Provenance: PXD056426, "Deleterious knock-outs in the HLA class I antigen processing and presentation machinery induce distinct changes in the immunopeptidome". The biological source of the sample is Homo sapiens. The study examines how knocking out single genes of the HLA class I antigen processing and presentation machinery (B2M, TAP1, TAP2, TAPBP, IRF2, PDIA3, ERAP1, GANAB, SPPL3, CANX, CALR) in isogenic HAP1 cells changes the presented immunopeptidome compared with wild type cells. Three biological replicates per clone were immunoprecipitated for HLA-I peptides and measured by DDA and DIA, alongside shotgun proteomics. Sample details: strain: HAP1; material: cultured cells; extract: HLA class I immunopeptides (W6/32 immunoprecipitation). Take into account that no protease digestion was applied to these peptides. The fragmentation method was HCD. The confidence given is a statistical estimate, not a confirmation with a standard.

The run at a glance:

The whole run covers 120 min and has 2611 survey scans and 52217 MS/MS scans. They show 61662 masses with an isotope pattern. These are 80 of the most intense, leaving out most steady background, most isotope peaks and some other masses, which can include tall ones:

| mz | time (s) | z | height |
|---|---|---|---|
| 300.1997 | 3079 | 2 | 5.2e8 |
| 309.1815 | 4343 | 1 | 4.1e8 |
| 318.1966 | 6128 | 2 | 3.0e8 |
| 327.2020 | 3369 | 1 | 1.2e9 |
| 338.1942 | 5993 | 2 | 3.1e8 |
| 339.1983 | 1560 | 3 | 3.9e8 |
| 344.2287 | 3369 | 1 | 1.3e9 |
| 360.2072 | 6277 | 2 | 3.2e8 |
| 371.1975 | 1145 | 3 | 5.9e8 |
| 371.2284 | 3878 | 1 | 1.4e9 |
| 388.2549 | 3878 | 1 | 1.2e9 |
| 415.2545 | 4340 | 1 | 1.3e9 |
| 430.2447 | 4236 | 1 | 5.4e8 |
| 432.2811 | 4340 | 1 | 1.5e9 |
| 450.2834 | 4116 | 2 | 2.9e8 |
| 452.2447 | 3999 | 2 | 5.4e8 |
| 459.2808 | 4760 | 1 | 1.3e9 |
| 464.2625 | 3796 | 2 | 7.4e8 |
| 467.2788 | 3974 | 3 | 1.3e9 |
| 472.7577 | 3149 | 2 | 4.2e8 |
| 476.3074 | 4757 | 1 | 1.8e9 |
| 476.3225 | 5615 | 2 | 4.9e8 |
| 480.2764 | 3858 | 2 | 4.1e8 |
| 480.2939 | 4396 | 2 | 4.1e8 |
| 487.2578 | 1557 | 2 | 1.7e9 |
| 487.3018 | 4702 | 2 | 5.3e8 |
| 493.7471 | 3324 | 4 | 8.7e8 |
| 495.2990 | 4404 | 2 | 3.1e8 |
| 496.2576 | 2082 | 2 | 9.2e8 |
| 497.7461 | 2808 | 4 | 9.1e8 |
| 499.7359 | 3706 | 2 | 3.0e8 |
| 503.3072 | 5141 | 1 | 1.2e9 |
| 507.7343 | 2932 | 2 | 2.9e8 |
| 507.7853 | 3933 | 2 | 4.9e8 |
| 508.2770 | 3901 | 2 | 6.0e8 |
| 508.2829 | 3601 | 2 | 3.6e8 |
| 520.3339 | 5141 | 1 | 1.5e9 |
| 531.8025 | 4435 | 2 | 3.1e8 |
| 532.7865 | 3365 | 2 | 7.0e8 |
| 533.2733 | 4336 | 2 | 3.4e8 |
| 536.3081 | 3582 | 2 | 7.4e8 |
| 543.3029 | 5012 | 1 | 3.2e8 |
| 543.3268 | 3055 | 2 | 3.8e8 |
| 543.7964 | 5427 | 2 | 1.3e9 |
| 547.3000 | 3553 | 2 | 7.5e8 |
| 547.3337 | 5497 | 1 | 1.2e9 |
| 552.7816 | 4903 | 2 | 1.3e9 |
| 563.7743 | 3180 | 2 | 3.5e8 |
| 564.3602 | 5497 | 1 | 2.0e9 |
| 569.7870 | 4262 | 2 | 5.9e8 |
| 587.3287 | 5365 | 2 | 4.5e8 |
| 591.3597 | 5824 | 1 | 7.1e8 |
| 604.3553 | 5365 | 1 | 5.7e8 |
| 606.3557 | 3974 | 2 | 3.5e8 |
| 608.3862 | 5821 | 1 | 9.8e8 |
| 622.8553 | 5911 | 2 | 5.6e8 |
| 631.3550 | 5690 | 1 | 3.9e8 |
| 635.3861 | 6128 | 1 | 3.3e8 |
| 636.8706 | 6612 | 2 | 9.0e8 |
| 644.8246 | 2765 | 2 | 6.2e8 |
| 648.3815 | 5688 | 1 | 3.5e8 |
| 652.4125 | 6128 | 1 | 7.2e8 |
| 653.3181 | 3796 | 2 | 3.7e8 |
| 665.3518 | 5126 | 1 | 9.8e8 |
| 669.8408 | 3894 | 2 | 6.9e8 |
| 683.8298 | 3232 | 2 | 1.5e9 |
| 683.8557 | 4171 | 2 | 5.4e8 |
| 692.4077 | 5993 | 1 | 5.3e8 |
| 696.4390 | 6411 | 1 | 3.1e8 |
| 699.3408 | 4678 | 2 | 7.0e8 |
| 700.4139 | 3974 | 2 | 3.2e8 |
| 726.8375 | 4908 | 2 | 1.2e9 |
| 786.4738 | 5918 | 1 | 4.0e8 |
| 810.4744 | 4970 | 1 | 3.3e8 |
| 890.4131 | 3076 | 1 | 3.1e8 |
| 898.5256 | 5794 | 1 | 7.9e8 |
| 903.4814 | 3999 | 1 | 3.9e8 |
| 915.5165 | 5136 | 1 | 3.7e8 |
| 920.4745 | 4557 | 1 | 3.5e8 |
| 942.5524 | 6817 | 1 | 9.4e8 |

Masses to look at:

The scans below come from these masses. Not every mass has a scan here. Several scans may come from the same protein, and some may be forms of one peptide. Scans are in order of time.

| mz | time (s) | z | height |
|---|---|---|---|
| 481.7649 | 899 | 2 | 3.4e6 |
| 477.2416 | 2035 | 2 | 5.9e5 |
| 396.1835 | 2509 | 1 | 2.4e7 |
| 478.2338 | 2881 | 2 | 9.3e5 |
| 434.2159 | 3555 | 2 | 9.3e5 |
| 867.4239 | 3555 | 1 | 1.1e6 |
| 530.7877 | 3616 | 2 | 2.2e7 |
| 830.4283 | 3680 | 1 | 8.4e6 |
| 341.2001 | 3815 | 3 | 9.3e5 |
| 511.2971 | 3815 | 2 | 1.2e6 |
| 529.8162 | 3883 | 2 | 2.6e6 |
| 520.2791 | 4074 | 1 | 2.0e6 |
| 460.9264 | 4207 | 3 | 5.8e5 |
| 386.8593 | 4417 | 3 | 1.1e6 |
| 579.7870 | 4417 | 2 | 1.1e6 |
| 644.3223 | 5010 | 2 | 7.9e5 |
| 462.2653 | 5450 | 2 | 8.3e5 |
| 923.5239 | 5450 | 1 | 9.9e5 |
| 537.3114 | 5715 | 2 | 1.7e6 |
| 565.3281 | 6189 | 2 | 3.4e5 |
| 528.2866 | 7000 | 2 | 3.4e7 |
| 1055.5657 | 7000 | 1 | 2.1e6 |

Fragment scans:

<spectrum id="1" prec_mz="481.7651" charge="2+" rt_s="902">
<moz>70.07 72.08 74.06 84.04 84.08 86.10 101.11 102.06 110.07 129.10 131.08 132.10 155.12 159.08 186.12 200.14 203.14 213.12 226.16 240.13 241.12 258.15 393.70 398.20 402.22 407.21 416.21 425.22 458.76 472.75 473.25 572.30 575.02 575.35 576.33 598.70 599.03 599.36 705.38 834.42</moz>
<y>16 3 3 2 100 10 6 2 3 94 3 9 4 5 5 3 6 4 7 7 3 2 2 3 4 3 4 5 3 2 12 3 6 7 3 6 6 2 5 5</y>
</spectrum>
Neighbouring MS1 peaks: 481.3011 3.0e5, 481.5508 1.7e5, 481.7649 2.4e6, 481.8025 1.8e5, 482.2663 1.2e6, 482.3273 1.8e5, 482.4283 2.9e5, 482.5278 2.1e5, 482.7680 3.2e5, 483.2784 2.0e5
Peptide matches:
- KEEGKTSAL (high)
Source protein: Zinc finger FYVE domain-containing protein 16 (ZFYVE16, Q7Z3T8)
Annotated peaks: imm K-17 (84.08); parent-17^2+ (473.25); imm L/I (86.10); y1 (132.10); b2-18 (240.13); y2 (203.14); a1 (101.11); y8 (834.42); y7 (705.38); b8^2+ (416.21); imm T (74.06); y6 (576.33); b5 (572.30); b2-17 (241.12); b8-18^2+ (407.21); parent-18^2+ (472.75); imm E (102.06); b2 (258.15)

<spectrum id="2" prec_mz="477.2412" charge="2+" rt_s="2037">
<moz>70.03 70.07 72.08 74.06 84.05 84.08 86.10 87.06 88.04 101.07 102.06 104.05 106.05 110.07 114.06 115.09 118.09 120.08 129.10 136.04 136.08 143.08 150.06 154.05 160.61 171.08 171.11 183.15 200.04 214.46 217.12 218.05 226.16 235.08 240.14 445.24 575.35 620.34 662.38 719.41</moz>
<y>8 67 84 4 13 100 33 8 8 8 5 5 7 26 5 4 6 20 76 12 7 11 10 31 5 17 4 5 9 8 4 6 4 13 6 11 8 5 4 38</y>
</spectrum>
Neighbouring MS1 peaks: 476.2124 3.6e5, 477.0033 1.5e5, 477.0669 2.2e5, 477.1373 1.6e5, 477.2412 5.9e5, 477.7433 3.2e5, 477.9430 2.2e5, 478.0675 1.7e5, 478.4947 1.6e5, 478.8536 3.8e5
Peptide matches:
- SM[Oxidation]GSTTVRV (high)
Source protein: Receptor-type tyrosine-protein phosphatase F (PTPRF, P10586)
Annotated peaks: imm V (72.08); y7 (719.41); b2-64 (171.08); b2 (235.08); parent-64^2+ (445.24); y5 (575.35); y1 (118.09); imm M (104.05); y6 (662.38); imm T (74.06)

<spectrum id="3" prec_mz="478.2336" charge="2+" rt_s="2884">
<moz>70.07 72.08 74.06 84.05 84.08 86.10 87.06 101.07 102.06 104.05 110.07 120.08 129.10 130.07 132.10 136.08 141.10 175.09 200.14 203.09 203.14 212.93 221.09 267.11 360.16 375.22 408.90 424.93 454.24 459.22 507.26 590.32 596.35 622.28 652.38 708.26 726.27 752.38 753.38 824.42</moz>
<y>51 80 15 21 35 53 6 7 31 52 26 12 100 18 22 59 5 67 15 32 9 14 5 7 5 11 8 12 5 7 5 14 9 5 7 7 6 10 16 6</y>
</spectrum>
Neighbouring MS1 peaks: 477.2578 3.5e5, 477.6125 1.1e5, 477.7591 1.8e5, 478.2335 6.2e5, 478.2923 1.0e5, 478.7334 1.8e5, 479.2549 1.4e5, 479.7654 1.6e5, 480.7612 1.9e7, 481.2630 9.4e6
Peptide matches:
- MAYGSAKDL (high)
Source protein: STE20-related kinase adapter protein alpha (STRADA, Q7RTN6)
Annotated peaks: a2 (175.09); imm Y (136.08); imm L/I (86.10); imm M (104.05); imm K-17 (84.08); b2 (203.09); y1 (132.10); y7 (753.38); y6 (590.32); y3 (375.22); y8 (824.42)

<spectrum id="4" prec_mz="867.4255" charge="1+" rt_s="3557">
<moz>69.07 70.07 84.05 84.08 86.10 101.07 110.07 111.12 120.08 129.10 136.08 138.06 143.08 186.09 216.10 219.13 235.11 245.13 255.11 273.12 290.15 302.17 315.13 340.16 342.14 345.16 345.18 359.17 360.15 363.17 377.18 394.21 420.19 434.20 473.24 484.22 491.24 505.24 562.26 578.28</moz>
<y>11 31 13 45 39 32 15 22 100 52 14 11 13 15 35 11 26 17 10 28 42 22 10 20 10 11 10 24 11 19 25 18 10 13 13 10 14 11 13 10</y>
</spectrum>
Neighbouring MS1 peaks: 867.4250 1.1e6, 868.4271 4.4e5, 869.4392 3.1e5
Peptide matches:
- AAFSQGSSL (fairly high)
Source protein: Zinc finger protein 324A (ZNF324, O75467) (or a close relative)
Annotated peaks: imm F (120.08); b3 (290.15); imm L/I (86.10); imm Q (101.07); internal-SQG (273.12); b4 (377.18); b4-18 (359.17); internal-FSQ (363.17); y5 (491.24); b2 (143.08); b6 (562.26); imm Q-17 (84.05); internal-AFSQ (434.20); y5-18 (473.24); y2 (219.13); internal-FSQ-18 (345.16); internal-SQGS (360.15); b5 (505.24); internal-SQG-18 (255.11); y4-18 (345.18); internal-FSQG (420.19); y6 (578.28)

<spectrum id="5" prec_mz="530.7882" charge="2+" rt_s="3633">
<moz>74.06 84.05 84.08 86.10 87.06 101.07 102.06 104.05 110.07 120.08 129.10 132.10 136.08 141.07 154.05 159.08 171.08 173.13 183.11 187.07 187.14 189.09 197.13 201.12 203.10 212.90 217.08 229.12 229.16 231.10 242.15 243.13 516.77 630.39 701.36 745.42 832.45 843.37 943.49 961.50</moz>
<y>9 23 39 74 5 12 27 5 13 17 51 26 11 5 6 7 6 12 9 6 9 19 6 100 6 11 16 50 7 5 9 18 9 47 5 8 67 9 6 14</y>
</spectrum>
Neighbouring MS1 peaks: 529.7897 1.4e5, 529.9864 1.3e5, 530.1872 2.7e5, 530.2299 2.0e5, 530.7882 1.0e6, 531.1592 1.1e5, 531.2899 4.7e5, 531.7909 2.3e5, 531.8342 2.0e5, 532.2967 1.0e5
Peptide matches:
- VESDTRIQL (high)
Source protein: Receptor-type tyrosine-protein phosphatase F (PTPRF, P10586)
Annotated peaks: a2 (201.12); imm L/I (86.10); y7 (832.45); b2 (229.12); y5 (630.39); imm E (102.06); y1 (132.10); imm E-18 (84.05); internal-ES-28 (189.09); y2-17 (243.13); internal-ES (217.08); y8 (961.50); imm Q (101.07); imm T (74.06); y2-18 (242.15); y6 (745.42); y8-18 (943.49)

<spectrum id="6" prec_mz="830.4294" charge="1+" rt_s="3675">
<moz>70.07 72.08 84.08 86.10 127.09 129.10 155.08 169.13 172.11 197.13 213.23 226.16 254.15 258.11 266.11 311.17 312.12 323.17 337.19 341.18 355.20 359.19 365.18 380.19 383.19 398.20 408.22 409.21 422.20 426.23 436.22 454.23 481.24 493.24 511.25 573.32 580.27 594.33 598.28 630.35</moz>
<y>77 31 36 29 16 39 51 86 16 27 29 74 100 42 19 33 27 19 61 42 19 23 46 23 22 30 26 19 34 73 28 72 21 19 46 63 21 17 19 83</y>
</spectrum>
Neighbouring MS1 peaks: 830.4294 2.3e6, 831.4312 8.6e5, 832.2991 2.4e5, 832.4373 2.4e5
Peptide matches:
- AEGPVGSTL (high)
Source protein: Caskin-2 (CASKIN2, Q8WXE0)
Annotated peaks: internal-GPV (254.15); y7 (630.35); imm P (70.07); a5 (426.23); b5 (454.23); y6 (573.32); b6 (511.25); internal-PVGS (341.18); b3 (258.11); internal-GPVG (311.17); imm V (72.08); imm L/I (86.10); b5-18 (436.22); y4-18 (359.19); internal-EGPV (383.19); b7-18 (580.27); b6-18 (493.24); b7 (598.28)

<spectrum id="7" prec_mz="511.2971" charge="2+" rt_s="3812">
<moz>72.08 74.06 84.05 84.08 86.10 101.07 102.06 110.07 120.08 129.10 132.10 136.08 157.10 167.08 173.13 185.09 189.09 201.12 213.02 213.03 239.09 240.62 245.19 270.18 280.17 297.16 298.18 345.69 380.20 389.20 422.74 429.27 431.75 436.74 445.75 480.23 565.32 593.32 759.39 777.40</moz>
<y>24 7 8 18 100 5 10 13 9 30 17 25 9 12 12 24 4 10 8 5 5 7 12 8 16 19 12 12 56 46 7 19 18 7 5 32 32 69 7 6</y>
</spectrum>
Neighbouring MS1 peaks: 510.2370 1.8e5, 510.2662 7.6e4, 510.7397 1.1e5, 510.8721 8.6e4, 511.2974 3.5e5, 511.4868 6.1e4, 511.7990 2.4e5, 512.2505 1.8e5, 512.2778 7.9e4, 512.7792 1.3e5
Peptide matches:
- REGHLPSIL (medium)
- REGHLPSLL (very low)
These differ only by I and L, which have the same mass.
Source protein: Large neutral amino acids transporter small subunit 1 (SLC7A5, Q01650) (or a close relative)
Annotated peaks under the best match: imm L/I (86.10); b5 (593.32); b7-18^2+ (380.20); b7^2+ (389.20); a5 (565.32); b4 (480.23); internal-PS (185.09); b5^2+ (297.16); y4 (429.27); y1 (132.10); internal-LPS-18 (280.17); imm H (110.07); b6^2+ (345.69); y2 (245.19); internal-LPS (298.18); internal-PS-18 (167.08); internal-SI-28 (173.13); internal-SI (201.12); imm E (102.06); internal-PS-28 (157.10); imm E-18 (84.05); b4^2+ (240.62); b7-18 (759.39); b8-18^2+ (436.74); b7 (777.40); b8^2+ (445.75)

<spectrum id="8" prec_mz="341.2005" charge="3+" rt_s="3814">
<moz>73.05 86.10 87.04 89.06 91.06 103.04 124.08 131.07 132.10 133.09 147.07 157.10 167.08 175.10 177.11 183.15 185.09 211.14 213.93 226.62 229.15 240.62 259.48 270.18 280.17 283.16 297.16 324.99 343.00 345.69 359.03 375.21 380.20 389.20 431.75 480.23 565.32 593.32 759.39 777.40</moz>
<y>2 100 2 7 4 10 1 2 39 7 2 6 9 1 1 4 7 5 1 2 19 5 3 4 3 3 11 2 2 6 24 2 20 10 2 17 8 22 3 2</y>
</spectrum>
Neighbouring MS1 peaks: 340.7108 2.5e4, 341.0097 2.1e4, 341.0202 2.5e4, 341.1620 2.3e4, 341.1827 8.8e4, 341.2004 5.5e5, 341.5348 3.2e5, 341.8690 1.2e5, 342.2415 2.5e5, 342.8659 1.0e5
Peptide matches:
- REGHLPSIL (medium)
- REGHLPSLL (very low)
These differ only by I and L, which have the same mass.
Source protein: Large neutral amino acids transporter small subunit 1 (SLC7A5, Q01650) (or a close relative)
Annotated peaks under the best match: imm L/I (86.10); y1 (132.10); b5 (593.32); b7-18^2+ (380.20); b4 (480.23); b5^2+ (297.16); b7^2+ (389.20); internal-PS-18 (167.08); a5 (565.32); internal-PS (185.09); internal-PS-28 (157.10); b6^2+ (345.69); b4^2+ (240.62); internal-LP (211.14); internal-LP-28 (183.15); b7-18 (759.39); b7 (777.40)

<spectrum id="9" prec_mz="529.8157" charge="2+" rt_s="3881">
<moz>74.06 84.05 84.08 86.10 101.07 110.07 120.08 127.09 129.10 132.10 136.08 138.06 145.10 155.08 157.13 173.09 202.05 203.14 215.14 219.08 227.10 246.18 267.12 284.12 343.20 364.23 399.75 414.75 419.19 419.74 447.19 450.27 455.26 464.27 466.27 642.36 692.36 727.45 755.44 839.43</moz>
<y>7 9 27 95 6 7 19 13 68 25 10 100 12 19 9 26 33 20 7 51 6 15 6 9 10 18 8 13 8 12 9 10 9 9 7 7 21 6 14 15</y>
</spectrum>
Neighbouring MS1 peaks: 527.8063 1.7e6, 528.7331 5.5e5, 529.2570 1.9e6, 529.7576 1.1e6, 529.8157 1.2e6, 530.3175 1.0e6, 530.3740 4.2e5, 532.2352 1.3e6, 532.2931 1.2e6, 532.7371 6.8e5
Peptide matches:
- REKDILTAI (medium)
Source protein: Aldehyde dehydrogenase family 3 member A2 (ALDH3A2, P51648), if the peptide is right
Annotated peaks: imm L/I (86.10); imm K-17 (84.08); y1 (132.10); y2 (203.14); b6 (755.44); b7-18^2+ (419.74); b8-18^2+ (455.26); imm E-18 (84.05); b8^2+ (464.27); b5 (642.36); imm T (74.06); a6 (727.45)

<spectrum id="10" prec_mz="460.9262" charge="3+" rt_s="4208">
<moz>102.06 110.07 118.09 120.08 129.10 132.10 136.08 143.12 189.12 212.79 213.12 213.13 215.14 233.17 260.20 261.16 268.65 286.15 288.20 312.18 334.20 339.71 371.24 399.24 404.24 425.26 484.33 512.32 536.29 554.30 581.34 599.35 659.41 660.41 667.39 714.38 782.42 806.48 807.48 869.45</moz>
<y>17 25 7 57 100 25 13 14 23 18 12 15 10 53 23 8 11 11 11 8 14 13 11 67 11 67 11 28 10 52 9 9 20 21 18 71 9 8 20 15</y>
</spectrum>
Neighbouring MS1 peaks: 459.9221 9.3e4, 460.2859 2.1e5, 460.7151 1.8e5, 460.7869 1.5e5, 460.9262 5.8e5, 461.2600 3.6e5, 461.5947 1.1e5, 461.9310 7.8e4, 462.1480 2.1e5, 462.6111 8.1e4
Peptide matches:
- RELISDLEHRL (high)
Source protein: Tripartite motif-containing protein 5 (TRIM5, Q9C035)
Annotated peaks: b6 (714.38); y3 (425.26); b3 (399.24); y4 (554.30); b4 (512.32); imm H (110.07); y1 (132.10); y5 (667.39); imm E (102.06); y3^2+ (213.13); y7 (869.45); y5^2+ (334.20); a3 (371.24); b2 (286.15); a4 (484.33); y4-18^2+ (268.65); y2 (288.20); y4-18 (536.29); b5-18 (581.34); b5 (599.35); y6 (782.42)

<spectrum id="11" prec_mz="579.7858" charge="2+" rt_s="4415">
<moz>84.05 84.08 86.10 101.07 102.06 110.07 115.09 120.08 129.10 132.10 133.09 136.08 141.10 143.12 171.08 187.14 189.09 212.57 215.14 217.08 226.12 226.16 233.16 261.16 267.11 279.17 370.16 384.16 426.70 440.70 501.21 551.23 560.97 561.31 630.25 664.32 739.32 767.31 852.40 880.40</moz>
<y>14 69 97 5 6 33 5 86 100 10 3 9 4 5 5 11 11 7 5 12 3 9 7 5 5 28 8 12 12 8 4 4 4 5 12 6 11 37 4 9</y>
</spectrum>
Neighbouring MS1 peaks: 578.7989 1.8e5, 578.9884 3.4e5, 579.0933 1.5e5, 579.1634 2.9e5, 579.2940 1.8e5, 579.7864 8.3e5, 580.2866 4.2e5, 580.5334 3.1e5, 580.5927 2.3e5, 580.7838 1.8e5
Peptide matches:
- SEFHEHIFL (high)
Source protein: Small ribosomal subunit protein mS31 (MRPS31, Q92665)
Annotated peaks: imm L/I (86.10); imm F (120.08); b6 (767.31); imm H (110.07); y2 (279.17); imm E-18 (84.05); b6^2+ (384.16); b2 (217.08); b5 (630.25); a2 (189.09); a6 (739.32); y1 (132.10); b7 (880.40); b7^2+ (440.70); imm E (102.06); y2-18 (261.16); internal-HE (267.11); internal-FHEH (551.23); b4 (501.21); a7 (852.40)

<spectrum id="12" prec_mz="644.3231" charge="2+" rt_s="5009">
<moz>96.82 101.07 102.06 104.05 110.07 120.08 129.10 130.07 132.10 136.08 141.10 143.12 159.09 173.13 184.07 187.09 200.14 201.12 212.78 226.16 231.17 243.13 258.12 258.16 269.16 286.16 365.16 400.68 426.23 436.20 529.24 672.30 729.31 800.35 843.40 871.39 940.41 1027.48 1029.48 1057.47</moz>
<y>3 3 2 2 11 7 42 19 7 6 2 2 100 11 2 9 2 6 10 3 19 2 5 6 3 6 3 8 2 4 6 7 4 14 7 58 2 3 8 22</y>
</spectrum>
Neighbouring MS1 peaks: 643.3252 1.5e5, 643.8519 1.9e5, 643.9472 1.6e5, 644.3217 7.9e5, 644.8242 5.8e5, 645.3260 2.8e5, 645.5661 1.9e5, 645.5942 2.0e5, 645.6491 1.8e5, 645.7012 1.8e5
Peptide matches:
- REAEADGAAWVL (high)
Source protein: Programmed cell death protein 7 (PDCD7, Q8N8D1)
Annotated peaks: imm W (159.09); b9 (871.39); b10 (1057.47); y2 (231.17); b8 (800.35); b8^2+ (400.68); a10 (1029.48); y1 (132.10); a9 (843.40); b6 (672.30); b10^2+ (529.24); b2 (286.16); internal-AW (258.12); b7 (729.31); b9^2+ (436.20); b7^2+ (365.16); imm E (102.06)

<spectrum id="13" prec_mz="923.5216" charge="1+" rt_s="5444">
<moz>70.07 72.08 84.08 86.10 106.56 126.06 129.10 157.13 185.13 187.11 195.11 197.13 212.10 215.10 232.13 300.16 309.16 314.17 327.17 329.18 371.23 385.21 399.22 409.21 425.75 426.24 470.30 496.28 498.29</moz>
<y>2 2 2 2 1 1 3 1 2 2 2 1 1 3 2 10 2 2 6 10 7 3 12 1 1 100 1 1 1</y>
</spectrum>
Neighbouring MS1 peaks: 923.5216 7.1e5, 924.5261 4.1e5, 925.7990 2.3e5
Peptide matches:
- AIDVVPPNV (high)
Source protein: CASP8 and FADD-like apoptosis regulator (CFLAR, O15519)
Annotated peaks: y4 (426.24); b4 (399.22); b3 (300.16); y3 (329.18); a4 (371.23); internal-DV (215.10); internal-DV-28 (187.11); imm L/I (86.10); imm P (70.07); internal-DVV (314.17); y2 (232.13); imm V (72.08); b2 (185.13); internal-PP (195.11); internal-PPN (309.16); internal-PN (212.10); b5 (498.29); a5 (470.30); y4-17 (409.21); a2 (157.13); internal-VP (197.13)

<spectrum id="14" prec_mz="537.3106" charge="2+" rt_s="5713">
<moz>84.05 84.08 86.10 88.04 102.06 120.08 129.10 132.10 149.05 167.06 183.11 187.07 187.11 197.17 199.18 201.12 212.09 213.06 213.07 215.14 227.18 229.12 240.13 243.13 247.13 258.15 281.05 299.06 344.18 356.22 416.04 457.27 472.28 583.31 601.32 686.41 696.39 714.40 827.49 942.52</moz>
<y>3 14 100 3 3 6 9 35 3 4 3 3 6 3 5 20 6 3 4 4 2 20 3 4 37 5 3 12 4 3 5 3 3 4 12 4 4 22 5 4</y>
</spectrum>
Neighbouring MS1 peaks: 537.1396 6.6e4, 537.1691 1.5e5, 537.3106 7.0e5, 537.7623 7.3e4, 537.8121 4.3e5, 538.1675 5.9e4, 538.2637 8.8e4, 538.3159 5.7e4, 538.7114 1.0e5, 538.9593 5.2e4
Peptide matches:
- KETIEIIDL (high)
Source protein: Kinesin-like protein KIF21A (KIF21A, Q7Z4S6)
Annotated peaks: imm L/I (86.10); y2 (247.13); y1 (132.10); b6 (714.40); y2-18 (229.12); imm K-17 (84.08); b5 (601.32); internal-II-28 (199.18); b7 (827.49); b2 (258.15); b6-18 (696.39); b8 (942.52); internal-IE (243.13); b5-18 (583.31); internal-ETI (344.18); a6 (686.41); internal-TI (215.14); imm D (88.04); internal-TIEI (457.27); imm E (102.06); b4 (472.28); b2-18 (240.13); imm E-18 (84.05); internal-IEI (356.22); internal-II (227.18)

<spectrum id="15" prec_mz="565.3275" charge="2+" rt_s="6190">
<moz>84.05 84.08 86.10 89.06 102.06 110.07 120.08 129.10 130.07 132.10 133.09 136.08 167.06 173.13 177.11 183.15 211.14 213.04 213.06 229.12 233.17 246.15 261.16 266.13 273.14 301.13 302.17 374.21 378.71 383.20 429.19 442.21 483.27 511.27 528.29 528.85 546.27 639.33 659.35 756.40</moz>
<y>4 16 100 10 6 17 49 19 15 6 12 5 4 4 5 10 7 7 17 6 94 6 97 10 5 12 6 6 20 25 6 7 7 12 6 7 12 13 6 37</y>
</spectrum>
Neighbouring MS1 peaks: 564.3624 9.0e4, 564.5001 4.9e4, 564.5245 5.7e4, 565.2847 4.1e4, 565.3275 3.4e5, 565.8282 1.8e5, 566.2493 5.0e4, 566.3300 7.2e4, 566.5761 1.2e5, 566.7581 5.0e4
Peptide matches:
- FLIPIYHQV (high)
Source protein: Acetyl-CoA carboxylase 1 (ACACA, Q13085)
Annotated peaks: imm L/I (86.10); b2 (261.16); a2 (233.17); imm F (120.08); y6 (756.40); y3 (383.20); y6^2+ (378.71); imm H (110.07); internal-PIYHQ (639.33); internal-YH (301.13); internal-PIYH (511.27); y4 (546.27); internal-IP-28 (183.15); internal-HQ (266.13); internal-IP (211.14); y8-17^2+ (483.27); y2-17 (229.12); internal-YHQ (429.19); y2 (246.15); y5 (659.35); internal-PIY (374.21); internal-YH-28 (273.14); imm Y (136.08); imm Q-17 (84.05)

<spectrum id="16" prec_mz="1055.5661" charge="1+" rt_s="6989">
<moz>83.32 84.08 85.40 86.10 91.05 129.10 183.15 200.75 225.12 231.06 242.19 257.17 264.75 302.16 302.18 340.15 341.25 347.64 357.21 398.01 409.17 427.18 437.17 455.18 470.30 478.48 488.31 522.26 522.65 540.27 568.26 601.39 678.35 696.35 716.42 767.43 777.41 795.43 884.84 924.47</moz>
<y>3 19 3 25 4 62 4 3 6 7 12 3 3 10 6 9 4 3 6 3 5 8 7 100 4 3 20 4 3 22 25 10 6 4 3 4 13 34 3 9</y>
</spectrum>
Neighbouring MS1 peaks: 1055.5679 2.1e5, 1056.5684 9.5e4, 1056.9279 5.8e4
Peptide matches:
- [Gln->pyro-Glu]-QLDDLKVEL (high)
Source protein: Large ribosomal subunit protein uL29 (RPL35, P42766)
Annotated peaks: b4 (455.18); b7 (795.43); imm L/I (86.10); b5 (568.26); a5 (540.27); y4 (488.31); imm K-17 (84.08); b7-18 (777.41); internal-LK (242.19); y5 (601.39); b3 (340.15); b8 (924.47); a4 (427.18); b4-18 (437.17); internal-DD (231.06); internal-DLK (357.21); b6-18 (678.35); b2 (225.12); a7 (767.43); y4-18 (470.30); b6 (696.35); internal-LKV (341.25); y6 (716.42)

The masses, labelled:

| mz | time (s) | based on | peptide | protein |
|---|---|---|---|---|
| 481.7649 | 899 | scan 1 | KEEGKTSAL | ZFYVE16 |
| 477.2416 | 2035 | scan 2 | SM[Oxidation]GSTTVRV | PTPRF |
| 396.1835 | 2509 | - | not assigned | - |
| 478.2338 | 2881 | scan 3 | MAYGSAKDL | STRADA |
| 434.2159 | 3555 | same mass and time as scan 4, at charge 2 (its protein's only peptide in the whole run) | AAFSQGSSL | ZNF324 (or a close relative) (rests on one peptide) |
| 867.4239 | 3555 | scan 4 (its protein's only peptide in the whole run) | AAFSQGSSL | ZNF324 (or a close relative) (rests on one peptide) |
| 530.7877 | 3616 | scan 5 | VESDTRIQL | PTPRF |
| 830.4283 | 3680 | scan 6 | AEGPVGSTL | CASKIN2 |
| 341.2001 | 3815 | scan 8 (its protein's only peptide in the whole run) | REGHLPSIL (I or L uncertain) | SLC7A5 (or a close relative) (rests on one peptide) |
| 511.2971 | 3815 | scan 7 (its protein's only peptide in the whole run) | REGHLPSIL (I or L uncertain) | SLC7A5 (or a close relative) (rests on one peptide) |
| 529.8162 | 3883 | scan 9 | REKDILTAI (uncertain) | ALDH3A2, if the peptide is right |
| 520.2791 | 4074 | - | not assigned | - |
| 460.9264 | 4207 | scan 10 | RELISDLEHRL | TRIM5 |
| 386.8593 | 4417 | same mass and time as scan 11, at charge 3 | SEFHEHIFL | MRPS31 |
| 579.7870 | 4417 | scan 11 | SEFHEHIFL | MRPS31 |
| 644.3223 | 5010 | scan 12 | REAEADGAAWVL | PDCD7 |
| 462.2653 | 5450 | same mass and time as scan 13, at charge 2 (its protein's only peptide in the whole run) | AIDVVPPNV | CFLAR (rests on one peptide) |
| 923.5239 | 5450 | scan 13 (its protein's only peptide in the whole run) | AIDVVPPNV | CFLAR (rests on one peptide) |
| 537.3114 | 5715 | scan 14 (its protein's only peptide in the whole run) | KETIEIIDL | KIF21A (rests on one peptide) |
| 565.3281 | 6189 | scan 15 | FLIPIYHQV | ACACA |
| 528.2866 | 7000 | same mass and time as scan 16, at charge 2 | [Gln->pyro-Glu]-QLDDLKVEL | RPL35 |
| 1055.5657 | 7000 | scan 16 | [Gln->pyro-Glu]-QLDDLKVEL | RPL35 |

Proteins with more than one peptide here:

- Scans 2 and 5: 2 peptides of Receptor-type tyrosine-protein phosphatase F (PTPRF, P10586). These scans cover residues 522-530 and 617-625 of its 1907 residues.